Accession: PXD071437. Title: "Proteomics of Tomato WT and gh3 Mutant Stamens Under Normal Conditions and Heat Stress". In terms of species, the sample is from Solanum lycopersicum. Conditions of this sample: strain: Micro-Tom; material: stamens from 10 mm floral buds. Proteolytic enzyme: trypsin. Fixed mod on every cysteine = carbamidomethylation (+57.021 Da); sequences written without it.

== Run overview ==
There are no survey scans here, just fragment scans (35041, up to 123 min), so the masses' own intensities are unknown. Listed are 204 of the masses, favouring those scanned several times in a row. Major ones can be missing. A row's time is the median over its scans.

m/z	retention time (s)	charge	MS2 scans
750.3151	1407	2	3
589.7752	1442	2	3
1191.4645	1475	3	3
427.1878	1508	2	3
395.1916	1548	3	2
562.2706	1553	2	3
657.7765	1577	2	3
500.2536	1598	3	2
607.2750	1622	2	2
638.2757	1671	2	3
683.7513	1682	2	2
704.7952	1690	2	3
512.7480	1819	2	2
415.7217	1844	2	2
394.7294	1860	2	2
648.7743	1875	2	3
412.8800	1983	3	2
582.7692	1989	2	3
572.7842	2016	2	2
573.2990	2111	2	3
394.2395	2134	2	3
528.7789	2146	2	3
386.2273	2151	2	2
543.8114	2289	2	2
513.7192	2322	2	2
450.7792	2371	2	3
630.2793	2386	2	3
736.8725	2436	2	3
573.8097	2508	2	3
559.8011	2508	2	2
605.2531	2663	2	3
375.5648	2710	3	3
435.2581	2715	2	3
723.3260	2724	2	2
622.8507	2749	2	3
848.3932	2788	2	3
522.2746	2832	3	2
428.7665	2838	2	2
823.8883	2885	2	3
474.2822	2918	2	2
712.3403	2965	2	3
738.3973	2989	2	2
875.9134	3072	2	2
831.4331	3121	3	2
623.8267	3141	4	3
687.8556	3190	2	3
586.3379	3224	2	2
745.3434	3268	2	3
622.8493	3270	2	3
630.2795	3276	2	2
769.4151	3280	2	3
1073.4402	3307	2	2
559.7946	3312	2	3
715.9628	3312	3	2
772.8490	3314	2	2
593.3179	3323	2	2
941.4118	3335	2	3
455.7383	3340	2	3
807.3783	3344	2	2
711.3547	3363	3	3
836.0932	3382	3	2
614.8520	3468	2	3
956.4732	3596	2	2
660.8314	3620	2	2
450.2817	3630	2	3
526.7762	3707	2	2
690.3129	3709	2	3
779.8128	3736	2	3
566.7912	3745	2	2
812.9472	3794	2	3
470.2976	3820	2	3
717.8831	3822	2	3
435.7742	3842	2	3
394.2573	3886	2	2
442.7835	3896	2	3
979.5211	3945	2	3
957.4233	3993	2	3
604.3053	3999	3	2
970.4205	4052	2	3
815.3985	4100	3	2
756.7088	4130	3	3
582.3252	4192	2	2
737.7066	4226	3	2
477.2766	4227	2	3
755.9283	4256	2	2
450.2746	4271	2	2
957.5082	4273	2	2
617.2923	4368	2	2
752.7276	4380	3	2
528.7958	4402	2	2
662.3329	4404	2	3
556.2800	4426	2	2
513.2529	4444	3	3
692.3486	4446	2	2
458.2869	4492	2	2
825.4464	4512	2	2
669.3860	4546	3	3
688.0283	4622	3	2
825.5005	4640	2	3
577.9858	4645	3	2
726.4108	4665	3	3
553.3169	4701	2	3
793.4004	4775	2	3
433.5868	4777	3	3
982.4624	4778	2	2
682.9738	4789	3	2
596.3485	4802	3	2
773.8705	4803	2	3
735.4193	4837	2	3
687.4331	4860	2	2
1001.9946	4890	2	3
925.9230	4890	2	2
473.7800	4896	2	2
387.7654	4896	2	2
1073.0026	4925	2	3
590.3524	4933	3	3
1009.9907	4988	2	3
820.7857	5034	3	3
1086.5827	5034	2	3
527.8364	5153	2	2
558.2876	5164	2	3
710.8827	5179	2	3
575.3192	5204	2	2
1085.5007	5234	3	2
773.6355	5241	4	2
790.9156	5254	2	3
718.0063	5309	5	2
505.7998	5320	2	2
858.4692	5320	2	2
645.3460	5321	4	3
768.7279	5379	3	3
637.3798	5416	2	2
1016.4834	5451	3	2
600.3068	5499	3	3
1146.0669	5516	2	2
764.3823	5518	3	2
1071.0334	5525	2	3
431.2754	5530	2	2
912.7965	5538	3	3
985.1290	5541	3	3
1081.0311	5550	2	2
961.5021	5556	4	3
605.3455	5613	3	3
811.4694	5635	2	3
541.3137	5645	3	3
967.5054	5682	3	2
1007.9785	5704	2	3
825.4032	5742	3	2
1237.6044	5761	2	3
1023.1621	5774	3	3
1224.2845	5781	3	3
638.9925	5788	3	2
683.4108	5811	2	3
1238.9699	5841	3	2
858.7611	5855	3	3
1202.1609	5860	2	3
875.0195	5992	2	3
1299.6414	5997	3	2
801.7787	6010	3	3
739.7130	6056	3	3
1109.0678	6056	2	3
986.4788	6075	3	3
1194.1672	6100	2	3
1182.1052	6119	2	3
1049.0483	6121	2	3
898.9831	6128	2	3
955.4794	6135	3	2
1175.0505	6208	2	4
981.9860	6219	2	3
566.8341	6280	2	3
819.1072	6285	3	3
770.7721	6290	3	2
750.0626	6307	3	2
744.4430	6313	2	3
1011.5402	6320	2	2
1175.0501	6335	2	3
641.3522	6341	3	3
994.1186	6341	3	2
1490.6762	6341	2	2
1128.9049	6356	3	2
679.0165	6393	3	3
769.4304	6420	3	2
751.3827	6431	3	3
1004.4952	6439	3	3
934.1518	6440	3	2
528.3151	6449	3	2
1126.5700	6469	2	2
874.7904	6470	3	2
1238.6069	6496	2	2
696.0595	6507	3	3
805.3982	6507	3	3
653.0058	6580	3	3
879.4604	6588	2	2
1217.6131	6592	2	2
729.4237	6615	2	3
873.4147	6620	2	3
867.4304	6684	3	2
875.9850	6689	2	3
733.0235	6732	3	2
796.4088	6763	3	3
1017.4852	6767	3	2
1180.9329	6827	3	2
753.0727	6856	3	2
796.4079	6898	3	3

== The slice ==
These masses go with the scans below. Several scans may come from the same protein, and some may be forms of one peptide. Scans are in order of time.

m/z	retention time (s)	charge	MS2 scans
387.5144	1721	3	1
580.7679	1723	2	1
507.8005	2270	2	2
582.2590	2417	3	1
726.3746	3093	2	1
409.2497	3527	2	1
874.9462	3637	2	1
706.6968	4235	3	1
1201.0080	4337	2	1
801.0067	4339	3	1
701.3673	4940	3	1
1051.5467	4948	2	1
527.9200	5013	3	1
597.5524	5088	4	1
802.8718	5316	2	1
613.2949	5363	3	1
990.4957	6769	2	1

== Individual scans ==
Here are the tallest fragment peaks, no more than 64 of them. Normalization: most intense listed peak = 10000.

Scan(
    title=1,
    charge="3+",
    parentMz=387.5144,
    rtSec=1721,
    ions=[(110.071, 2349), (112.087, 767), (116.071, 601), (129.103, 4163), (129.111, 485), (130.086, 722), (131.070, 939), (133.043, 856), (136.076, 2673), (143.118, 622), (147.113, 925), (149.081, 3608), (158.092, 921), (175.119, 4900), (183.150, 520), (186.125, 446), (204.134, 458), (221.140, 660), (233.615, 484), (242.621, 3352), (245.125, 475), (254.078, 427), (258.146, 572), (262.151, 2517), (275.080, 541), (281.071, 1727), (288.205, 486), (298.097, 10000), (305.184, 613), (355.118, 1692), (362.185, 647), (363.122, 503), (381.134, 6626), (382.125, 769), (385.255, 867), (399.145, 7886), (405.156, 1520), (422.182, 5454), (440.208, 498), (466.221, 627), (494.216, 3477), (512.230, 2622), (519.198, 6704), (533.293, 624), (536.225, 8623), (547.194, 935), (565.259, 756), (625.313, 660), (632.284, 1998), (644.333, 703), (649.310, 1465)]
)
Annotated peaks: 175.119 (y1); 262.151 (y2); 422.182 (y3); 536.225 (y4); 649.310 (y5); 298.097 (b2); 399.145 (b3); 512.230 (b4); 625.313 (b5); 158.092 (y1-17); 245.125 (y2-17); 405.156 (y3-17); 519.198 (y4-17); 632.284 (y5-17); 381.134 (b3-18); 494.216 (b4-18); 133.043 (a1); 275.080 (int NC); 110.071 (imm H); 112.087 (imm R-17)
Putative peptide: CHTILNCSR
Confidence: almost certain, 99%
Protein: Succinate dehydrogenase [ubiquinone] iron-sulfur subunit, mitochondrial (LOC100736507, D2KQI9)

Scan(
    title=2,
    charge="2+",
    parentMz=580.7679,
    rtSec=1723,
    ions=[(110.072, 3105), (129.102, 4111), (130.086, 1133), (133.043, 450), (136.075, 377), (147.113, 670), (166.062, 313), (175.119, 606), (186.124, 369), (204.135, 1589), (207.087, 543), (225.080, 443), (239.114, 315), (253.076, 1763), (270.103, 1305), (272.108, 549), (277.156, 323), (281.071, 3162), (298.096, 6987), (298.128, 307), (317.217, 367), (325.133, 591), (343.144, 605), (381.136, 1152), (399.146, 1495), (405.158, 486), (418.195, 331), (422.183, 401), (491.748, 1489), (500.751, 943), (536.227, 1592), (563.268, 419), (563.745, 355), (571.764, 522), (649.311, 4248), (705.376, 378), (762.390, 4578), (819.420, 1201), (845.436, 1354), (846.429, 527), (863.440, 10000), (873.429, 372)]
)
Same neutral mass as scan 1, at another charge and at about the same time. Shared peaks include scan 1's b2, b3, y1, y3, y4 and y5.
Annotated peaks: 175.119 (y1); 422.183 (y3); 536.227 (y4); 649.311 (y5); 762.390 (y6); 863.440 (y7); 500.751 (y8(2+)); 298.096 (b2); 399.146 (b3); 405.158 (y3-17); 845.436 (y7-18); 846.429 (y7-17); 491.748 (y8-18(2+)); 381.136 (b3-18); 133.043 (a1); 270.103 (a2); 571.764 (prec-18(2+)); 239.114 (int HT); 110.072 (imm H)
Putative peptide: CHTILNCSR
Confidence: almost certain, 99%
Protein: Succinate dehydrogenase [ubiquinone] iron-sulfur subunit, mitochondrial (LOC100736507, D2KQI9)

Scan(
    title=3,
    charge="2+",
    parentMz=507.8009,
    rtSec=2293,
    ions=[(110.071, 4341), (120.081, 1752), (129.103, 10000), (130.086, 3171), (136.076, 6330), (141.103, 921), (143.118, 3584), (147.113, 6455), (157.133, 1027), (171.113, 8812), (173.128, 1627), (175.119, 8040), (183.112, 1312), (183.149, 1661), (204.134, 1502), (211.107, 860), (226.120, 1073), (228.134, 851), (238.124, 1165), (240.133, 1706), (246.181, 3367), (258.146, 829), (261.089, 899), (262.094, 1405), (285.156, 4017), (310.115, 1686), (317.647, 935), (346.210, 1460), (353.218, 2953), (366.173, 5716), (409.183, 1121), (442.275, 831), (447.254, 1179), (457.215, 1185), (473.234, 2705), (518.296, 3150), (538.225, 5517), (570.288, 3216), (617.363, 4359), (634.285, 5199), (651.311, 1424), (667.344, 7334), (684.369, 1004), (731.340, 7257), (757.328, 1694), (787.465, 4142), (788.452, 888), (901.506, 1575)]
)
Annotated peaks: 147.113 (y1); 346.210 (y3); 447.254 (y4); 518.296 (y5); 617.363 (y6); 787.465 (y8); 901.506 (y9); 228.134 (b2); 285.156 (b3); 129.103 (y1-18); 130.086 (y1-17); 258.146 (y2-17); 211.107 (b2-17)
Putative peptide: INGLVATAQK
Confidence: almost certain, 99%
Protein: Cellulose synthase (LOC101248382, A0A3Q7G6I1)

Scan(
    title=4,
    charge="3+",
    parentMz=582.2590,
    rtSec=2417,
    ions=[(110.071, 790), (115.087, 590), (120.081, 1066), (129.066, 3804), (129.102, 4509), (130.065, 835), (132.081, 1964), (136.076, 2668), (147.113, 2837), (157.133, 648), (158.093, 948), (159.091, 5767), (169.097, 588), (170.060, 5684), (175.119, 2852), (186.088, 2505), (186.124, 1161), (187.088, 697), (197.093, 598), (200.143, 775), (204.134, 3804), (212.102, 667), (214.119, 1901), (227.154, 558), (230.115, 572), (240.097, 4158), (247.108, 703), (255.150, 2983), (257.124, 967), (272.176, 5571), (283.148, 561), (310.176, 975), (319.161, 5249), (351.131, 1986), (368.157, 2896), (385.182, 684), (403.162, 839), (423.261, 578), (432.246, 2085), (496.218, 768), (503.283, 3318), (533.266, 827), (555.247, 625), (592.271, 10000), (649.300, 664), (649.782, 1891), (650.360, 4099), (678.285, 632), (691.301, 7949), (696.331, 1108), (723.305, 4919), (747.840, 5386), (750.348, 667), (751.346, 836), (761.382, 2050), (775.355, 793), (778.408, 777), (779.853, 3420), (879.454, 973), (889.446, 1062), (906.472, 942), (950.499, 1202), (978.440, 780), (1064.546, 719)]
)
Annotated peaks: 175.119 (y1); 533.266 (y4); 696.331 (y5); 592.271 (y9(2+)); 649.782 (y10(2+)); 723.305 (y11(2+)); 779.853 (y12(2+)); 158.093 (y1-17); 691.301 (y11-64(2+)); 747.840 (y12-64(2+)); 272.176 (a2); 136.076 (imm Y); 159.091 (imm W)
Putative peptide: WIM[Oxidation]DSRDEYTQER
Confidence: almost certain, 99%
Protein: Succinate dehydrogenase [ubiquinone] iron-sulfur subunit, mitochondrial (LOC100736507, D2KQI9)

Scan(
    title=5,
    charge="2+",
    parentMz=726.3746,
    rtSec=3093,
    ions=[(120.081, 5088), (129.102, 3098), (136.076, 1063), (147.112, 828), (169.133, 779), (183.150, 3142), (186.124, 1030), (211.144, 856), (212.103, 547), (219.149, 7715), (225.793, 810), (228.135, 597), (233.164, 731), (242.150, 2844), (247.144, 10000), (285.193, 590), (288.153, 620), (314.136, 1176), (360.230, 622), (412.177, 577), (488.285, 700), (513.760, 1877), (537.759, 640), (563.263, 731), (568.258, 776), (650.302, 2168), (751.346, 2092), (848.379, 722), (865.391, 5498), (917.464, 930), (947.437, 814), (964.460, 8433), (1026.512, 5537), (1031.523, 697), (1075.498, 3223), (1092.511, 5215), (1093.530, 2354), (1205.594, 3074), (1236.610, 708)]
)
Annotated peaks: 147.112 (y1); 563.263 (y5); 650.302 (y6); 751.346 (y7); 865.391 (y8); 964.460 (y9); 1092.511 (y10); 1205.594 (y11); 247.144 (b2); 360.230 (b3); 488.285 (b4); 129.102 (y1-18); 848.379 (y8-17); 947.437 (y9-17); 1075.498 (y10-17); 537.759 (y10-18(2+)); 219.149 (a2); 228.135 (int QV); 242.150 (int IQ); 120.081 (imm F)
Putative peptide: VFIQVNTSGEETK
Confidence: almost certain, 99%
Protein: Pyridoxal phosphate homeostasis protein (A0A3Q7F5D6)

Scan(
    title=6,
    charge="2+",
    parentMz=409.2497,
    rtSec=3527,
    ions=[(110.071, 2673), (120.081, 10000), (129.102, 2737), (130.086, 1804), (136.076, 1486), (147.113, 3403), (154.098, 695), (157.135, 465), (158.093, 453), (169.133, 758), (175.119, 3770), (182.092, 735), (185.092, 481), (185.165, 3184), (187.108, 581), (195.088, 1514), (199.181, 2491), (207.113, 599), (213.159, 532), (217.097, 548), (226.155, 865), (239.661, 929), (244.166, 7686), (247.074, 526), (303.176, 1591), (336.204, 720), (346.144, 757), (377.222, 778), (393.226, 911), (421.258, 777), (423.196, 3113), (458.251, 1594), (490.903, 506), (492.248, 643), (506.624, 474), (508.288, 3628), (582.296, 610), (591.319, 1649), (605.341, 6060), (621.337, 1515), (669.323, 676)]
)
Annotated peaks: 175.119 (y1); 421.258 (y3); 508.288 (y4); 605.341 (y5); 303.176 (y5(2+)); 213.159 (b2); 158.093 (y1-17); 185.165 (a2); 185.092 (int PS); 120.081 (imm F)
Putative peptide: VLPSFVR
Confidence: more likely than not, 65%
Other contenders: other [less likely, 35%]
Protein: Cellulose synthase (LOC101248382, A0A3Q7G6I1), if the peptide is right

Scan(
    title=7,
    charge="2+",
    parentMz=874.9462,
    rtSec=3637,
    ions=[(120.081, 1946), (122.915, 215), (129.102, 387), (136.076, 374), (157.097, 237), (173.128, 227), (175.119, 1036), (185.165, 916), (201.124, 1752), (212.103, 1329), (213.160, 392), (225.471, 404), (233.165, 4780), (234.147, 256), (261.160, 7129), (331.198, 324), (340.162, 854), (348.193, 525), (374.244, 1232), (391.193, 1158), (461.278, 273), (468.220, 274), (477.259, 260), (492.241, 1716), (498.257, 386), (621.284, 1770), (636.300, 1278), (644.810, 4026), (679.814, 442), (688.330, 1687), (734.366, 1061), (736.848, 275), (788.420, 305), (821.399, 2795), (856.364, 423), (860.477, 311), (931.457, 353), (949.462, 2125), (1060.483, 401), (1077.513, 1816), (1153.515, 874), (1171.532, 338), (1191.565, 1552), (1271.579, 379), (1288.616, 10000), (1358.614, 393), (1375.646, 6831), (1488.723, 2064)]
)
Annotated peaks: 175.119 (y1); 391.193 (y3); 492.241 (y4); 621.284 (y5); 734.366 (y6); 821.399 (y7); 949.462 (y8); 1077.513 (y9); 1191.565 (y10); 1288.616 (y11); 644.810 (y11(2+)); 1375.646 (y12); 688.330 (y12(2+)); 1488.723 (y13); 261.160 (b2); 374.244 (b3); 461.278 (b4); 931.457 (y8-18); 1060.483 (y9-17); 1271.579 (y11-17); 636.300 (y11-17(2+)); 1358.614 (y12-17); 679.814 (y12-17(2+)); 233.165 (a2); 173.128 (int IS-28); 201.124 (int IS); 212.103 (int PN); 340.162 (int PNQ); 348.193 (int FIS); 468.220 (int PNQQ); 120.081 (imm F)
Putative peptide: LFISPNQQSLETSER
Confidence: almost certain, 99%
Protein: Transcription factor Pur-alpha 1 (A0A3Q7EDB7)

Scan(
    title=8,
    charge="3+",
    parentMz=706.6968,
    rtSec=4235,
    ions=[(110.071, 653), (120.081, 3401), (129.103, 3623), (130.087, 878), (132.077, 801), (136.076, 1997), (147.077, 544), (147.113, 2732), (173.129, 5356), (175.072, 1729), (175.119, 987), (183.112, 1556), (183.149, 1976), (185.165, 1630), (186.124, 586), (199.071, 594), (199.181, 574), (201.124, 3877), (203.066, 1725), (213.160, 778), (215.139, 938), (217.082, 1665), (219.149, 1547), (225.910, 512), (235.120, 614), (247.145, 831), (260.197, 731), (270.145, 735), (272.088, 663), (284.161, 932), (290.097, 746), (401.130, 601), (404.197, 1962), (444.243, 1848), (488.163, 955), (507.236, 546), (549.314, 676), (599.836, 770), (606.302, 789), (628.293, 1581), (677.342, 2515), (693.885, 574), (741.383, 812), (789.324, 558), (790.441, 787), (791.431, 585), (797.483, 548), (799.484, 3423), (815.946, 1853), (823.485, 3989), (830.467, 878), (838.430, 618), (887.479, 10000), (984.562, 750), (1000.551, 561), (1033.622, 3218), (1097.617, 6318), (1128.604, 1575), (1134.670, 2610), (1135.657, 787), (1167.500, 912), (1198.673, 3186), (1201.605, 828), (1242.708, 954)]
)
Annotated peaks: 147.113 (y1); 260.197 (y2); 887.479 (y7); 444.243 (y7(2+)); 1000.551 (y8); 1097.617 (y9); 549.314 (y9(2+)); 1198.673 (y10); 599.836 (y10(2+)); 201.124 (b2); 129.103 (y1-18); 130.087 (y1-17); 823.485 (y7-64); 1033.622 (y9-64); 1134.670 (y10-64); 183.112 (b2-18); 270.145 (b3-18); 789.324 (b8-18); 173.129 (a2); 147.077 (int SS-28); 175.072 (int SS); 185.165 (int VI-28); 199.071 (int SE-18); 203.066 (int SD); 213.160 (int VI); 215.139 (int TI); 217.082 (int SE); 219.149 (int FV-28); 235.120 (int PH); 247.145 (int FV); 272.088 (int SSD-18); 290.097 (int SSD); 628.293 (int PHM[Oxidation]FV); 110.071 (imm H); 120.081 (imm F)
Putative peptide: ISSDSESTITPLPHM[Oxidation]FVIK
Confidence: highly likely, 90%
Protein: Succinate dehydrogenase [ubiquinone] iron-sulfur subunit, mitochondrial (LOC100736507, D2KQI9)

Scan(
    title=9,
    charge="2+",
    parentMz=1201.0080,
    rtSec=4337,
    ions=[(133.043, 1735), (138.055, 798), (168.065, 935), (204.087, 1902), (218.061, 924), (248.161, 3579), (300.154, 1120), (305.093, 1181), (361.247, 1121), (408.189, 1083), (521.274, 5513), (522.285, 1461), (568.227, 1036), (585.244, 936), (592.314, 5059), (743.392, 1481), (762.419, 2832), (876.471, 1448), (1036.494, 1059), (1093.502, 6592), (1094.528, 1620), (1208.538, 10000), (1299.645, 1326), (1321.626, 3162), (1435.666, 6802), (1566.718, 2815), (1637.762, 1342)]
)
Annotated peaks: 248.161 (y2); 361.247 (y3); 521.274 (y4); 592.314 (y5); 762.419 (y7); 876.471 (y8); 1036.494 (y9); 1093.502 (y10); 1208.538 (y11); 1321.626 (y12); 1435.666 (y13); 1566.718 (y14); 1637.762 (y15); 300.154 (b3); 218.061 (int CG); 305.093 (int CGS); 133.043 (imm C(cam))
Putative peptide: EGICGSCAMNIDGCNGLACLTK
Confidence: almost certain, 99%
Protein: Succinate dehydrogenase [ubiquinone] iron-sulfur subunit, mitochondrial (LOC100736507, D2KQI9)

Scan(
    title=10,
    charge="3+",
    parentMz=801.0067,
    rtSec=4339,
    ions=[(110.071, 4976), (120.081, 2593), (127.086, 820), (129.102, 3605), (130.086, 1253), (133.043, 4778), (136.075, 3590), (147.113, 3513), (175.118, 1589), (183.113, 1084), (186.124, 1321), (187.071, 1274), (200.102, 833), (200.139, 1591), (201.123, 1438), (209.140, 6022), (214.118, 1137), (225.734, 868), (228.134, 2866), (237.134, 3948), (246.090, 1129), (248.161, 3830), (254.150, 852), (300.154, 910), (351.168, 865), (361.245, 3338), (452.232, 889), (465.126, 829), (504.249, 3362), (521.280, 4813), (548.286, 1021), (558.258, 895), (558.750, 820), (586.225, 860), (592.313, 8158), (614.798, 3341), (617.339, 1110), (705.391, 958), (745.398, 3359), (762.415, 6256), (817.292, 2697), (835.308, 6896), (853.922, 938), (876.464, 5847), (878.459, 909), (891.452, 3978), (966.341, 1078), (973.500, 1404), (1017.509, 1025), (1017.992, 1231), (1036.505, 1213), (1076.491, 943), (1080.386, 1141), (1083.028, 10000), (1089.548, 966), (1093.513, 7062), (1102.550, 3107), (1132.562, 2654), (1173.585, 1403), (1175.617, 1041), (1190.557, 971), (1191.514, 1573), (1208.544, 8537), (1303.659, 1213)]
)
The same neutral mass as scan 9, in a different charge state and at about the same time. Recurring here: scan 9's y3, y4, y5, y7, y8, y9, y10 and y11.
Annotated peaks: 147.113 (y1); 248.161 (y2); 361.245 (y3); 521.280 (y4); 592.313 (y5); 705.391 (y6); 762.415 (y7); 876.464 (y8); 1036.505 (y9); 1093.513 (y10); 1208.544 (y11); 187.071 (b2); 300.154 (b3); 835.308 (b8); 966.341 (b9); 1080.386 (b10); 129.102 (y1-18); 130.086 (y1-17); 504.249 (y4-17); 745.398 (y7-17); 1076.491 (y10-17); 1191.514 (y11-17); 586.225 (b6-18); 817.292 (b8-18); 200.139 (int NI-28); 228.134 (int NI); 246.090 (int MN); 133.043 (imm C(cam))
Putative peptide: EGICGSCAMNIDGCNGLACLTK
Confidence: almost certain, 99%
Protein: Succinate dehydrogenase [ubiquinone] iron-sulfur subunit, mitochondrial (LOC100736507, D2KQI9)

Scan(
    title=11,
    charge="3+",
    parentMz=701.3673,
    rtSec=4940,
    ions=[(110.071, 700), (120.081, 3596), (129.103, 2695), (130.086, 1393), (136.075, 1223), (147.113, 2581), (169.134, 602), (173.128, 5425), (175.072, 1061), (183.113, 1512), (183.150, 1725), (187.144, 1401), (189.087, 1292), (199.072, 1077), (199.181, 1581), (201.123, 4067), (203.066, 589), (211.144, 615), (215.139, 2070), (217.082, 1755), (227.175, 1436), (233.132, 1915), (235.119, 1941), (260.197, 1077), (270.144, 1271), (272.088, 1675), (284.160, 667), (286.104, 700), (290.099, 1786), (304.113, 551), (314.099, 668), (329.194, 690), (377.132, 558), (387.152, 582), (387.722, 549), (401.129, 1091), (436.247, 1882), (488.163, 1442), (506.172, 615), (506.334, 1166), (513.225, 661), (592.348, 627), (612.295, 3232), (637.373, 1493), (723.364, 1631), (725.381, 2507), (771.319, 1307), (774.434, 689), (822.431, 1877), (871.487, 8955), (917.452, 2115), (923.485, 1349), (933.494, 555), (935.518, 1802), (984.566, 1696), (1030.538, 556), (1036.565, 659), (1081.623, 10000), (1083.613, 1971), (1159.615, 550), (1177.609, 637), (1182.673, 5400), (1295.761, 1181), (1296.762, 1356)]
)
Against scan 8, the neutral mass is about 15.99 Da lighter. Recurring here: scan 8's b2, y1 and y2. Moved by the same mass, divided by the ion's charge: that scan's y7 to 871.487, y7(2+) to 436.247, y8 to 984.566, y9 to 1081.623, y10 to 1182.673.
Annotated peaks: 147.113 (y1); 260.197 (y2); 506.334 (y4); 637.373 (y5); 774.434 (y6); 387.722 (y6(2+)); 871.487 (y7); 436.247 (y7(2+)); 984.566 (y8); 1081.623 (y9); 1182.673 (y10); 1295.761 (y11); 201.123 (b2); 129.103 (y1-18); 130.086 (y1-17); 183.113 (b2-18); 270.144 (b3-18); 173.128 (a2); 175.072 (int SS); 183.150 (int PL-28); 187.144 (int TI-28); 189.087 (int ST); 199.072 (int SE-18); 203.066 (int SD); 211.144 (int PL); 215.139 (int TI); 217.082 (int SE); 235.119 (int PH); 272.088 (int SSD-18); 286.104 (int SES-18); 290.099 (int SSD); 304.113 (int SES); 377.132 (int SSDS); 513.225 (int PHMF); 612.295 (int PHMFV); 723.364 (int PLPHMF); 725.381 (int PHMFVI); 110.071 (imm H); 120.081 (imm F); 1296.762 (y11 iso1)
Putative peptide: ISSDSESTITPLPHMFVIK
Confidence: almost certain, 99%
Protein: Succinate dehydrogenase [ubiquinone] iron-sulfur subunit, mitochondrial (LOC100736507, D2KQI9)

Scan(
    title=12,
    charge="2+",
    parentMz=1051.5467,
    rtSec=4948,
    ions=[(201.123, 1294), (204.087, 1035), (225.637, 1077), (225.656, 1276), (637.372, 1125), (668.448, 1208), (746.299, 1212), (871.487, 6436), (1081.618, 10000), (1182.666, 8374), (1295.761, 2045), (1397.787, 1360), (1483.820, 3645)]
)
The same neutral mass as scan 11, in a different charge state and at about the same time. Recurring here: that scan's b2, y5, y7, y9, y10 and y11.
Annotated peaks: 637.372 (y5); 871.487 (y7); 1081.618 (y9); 1182.666 (y10); 1295.761 (y11); 1483.820 (y13); 201.123 (b2)
Putative peptide: ISSDSESTITPLPHMFVIK
Confidence: highly likely, 90%
Protein: Succinate dehydrogenase [ubiquinone] iron-sulfur subunit, mitochondrial (LOC100736507, D2KQI9)

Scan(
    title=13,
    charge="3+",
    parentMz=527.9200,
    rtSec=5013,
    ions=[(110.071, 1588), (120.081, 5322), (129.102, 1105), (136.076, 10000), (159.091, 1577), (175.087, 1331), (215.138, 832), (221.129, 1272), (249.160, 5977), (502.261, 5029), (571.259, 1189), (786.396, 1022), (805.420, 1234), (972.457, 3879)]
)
Annotated peaks: 502.261 (y4); 786.396 (y6); 972.457 (y8); 571.259 (y9-17(2+)); 249.160 (a2); 110.071 (imm H); 120.081 (imm F); 136.076 (imm Y); 159.091 (imm W)
Putative peptide: YIFWDAFHPTER
Confidence: more likely than not, 70%
Other contenders: other [less likely, 30%]
Protein: GDSL esterase/lipase (LOC101266652, A0A3Q7I7N1), if the peptide is right

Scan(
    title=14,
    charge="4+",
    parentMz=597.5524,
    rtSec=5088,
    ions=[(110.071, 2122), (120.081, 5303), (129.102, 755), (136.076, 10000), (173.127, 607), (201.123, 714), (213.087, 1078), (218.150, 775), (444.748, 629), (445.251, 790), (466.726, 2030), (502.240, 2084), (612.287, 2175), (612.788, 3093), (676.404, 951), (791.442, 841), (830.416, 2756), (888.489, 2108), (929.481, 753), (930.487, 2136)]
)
Annotated peaks: nothing assigned
Putative peptide: no confident match

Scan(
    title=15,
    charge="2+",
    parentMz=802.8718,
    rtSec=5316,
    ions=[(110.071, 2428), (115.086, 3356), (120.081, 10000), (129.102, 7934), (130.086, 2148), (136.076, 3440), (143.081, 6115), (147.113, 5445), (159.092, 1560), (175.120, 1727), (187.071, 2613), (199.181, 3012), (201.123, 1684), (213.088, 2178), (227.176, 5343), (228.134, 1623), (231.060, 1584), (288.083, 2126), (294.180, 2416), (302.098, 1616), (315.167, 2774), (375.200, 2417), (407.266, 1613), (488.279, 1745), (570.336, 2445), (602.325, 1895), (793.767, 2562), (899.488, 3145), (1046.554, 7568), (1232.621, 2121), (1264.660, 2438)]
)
Annotated peaks: 147.113 (y1); 294.180 (y2); 407.266 (y3); 899.488 (y7); 1046.554 (y8); 1232.621 (y10); 143.081 (b2); 129.102 (y1-18); 130.086 (y1-17); 115.086 (a2); 187.071 (int AD); 231.060 (int DD); 288.083 (int DDG); 302.098 (int ADD); 120.081 (imm F); 136.076 (imm Y)
Putative peptide: AADDGEFSELYLFK
Confidence: highly likely, 90%
Protein: Cellulose synthase (LOC101248382, A0A3Q7G6I1)

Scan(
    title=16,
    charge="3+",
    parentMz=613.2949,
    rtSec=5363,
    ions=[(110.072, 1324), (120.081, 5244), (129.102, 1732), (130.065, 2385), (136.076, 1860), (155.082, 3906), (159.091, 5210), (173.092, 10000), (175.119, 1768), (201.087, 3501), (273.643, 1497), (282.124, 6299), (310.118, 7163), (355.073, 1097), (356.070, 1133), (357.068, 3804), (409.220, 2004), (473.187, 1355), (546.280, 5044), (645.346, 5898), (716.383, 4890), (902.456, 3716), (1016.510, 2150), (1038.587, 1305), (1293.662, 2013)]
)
Annotated peaks: nothing assigned
Putative peptide: not identified

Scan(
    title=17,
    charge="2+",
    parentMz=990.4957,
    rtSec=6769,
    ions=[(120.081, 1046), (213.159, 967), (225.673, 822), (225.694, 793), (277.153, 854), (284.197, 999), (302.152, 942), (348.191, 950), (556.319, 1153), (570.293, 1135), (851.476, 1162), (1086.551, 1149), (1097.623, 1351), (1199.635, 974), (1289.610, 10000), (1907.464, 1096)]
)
Annotated peaks: 556.319 (y5); 1289.610 (y11); 277.153 (b2); 348.191 (b3); 213.159 (int VL); 302.152 (int AMV); 120.081 (imm F)
Putative peptide: LYAMVLPGFWMDVGQPR
Confidence: highly likely, 90%
Protein: mannose-1-phosphate guanylyltransferase (GMP, Q6J1L7)

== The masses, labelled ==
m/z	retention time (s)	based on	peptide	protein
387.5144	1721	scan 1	CHTILNCSR	Succinate dehydrogenase [ubiquinone] iron-sulfur subunit, mitochondrial (D2KQI9)
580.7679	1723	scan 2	CHTILNCSR	Succinate dehydrogenase [ubiquinone] iron-sulfur subunit, mitochondrial (D2KQI9)
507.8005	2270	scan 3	INGLVATAQK	Cellulose synthase (A0A3Q7G6I1)
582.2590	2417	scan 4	WIM[Oxidation]DSRDEYTQER	Succinate dehydrogenase [ubiquinone] iron-sulfur subunit, mitochondrial (D2KQI9)
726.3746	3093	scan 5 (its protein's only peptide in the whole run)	VFIQVNTSGEETK	Pyridoxal phosphate homeostasis protein (A0A3Q7F5D6) (rests on one peptide)
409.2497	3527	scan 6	VLPSFVR (uncertain)	Cellulose synthase (A0A3Q7G6I1), if the peptide is right
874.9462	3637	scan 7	LFISPNQQSLETSER	Transcription factor Pur-alpha 1 (A0A3Q7EDB7)
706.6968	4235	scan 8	ISSDSESTITPLPHM[Oxidation]FVIK	Succinate dehydrogenase [ubiquinone] iron-sulfur subunit, mitochondrial (D2KQI9)
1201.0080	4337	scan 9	EGICGSCAMNIDGCNGLACLTK	Succinate dehydrogenase [ubiquinone] iron-sulfur subunit, mitochondrial (D2KQI9)
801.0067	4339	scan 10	EGICGSCAMNIDGCNGLACLTK	Succinate dehydrogenase [ubiquinone] iron-sulfur subunit, mitochondrial (D2KQI9)
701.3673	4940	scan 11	ISSDSESTITPLPHMFVIK	Succinate dehydrogenase [ubiquinone] iron-sulfur subunit, mitochondrial (D2KQI9)
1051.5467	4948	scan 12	ISSDSESTITPLPHMFVIK	Succinate dehydrogenase [ubiquinone] iron-sulfur subunit, mitochondrial (D2KQI9)
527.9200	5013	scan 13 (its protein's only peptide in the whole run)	YIFWDAFHPTER (uncertain)	GDSL esterase/lipase (A0A3Q7I7N1), if the peptide is right (rests on one peptide)
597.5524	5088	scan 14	unassigned	-
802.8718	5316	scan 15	AADDGEFSELYLFK	Cellulose synthase (A0A3Q7G6I1)
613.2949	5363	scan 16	unassigned	-
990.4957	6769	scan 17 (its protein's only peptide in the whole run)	LYAMVLPGFWMDVGQPR	GMP (rests on one peptide)

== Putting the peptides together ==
- Scans 1, 2, 4, 8, 9, 10, 11 and 12: 4 peptides of Succinate dehydrogenase [ubiquinone] iron-sulfur subunit, mitochondrial (LOC100736507, D2KQI9). These scans cover residues 98-138, 219-231 and 244-252 of its 274 residues.
- Scans 3 and 15: 2 peptides of Cellulose synthase (LOC101248382, A0A3Q7G6I1). These scans cover residues 473-482 and 971-984 of its 1090 residues. Scan 6 may belong here too.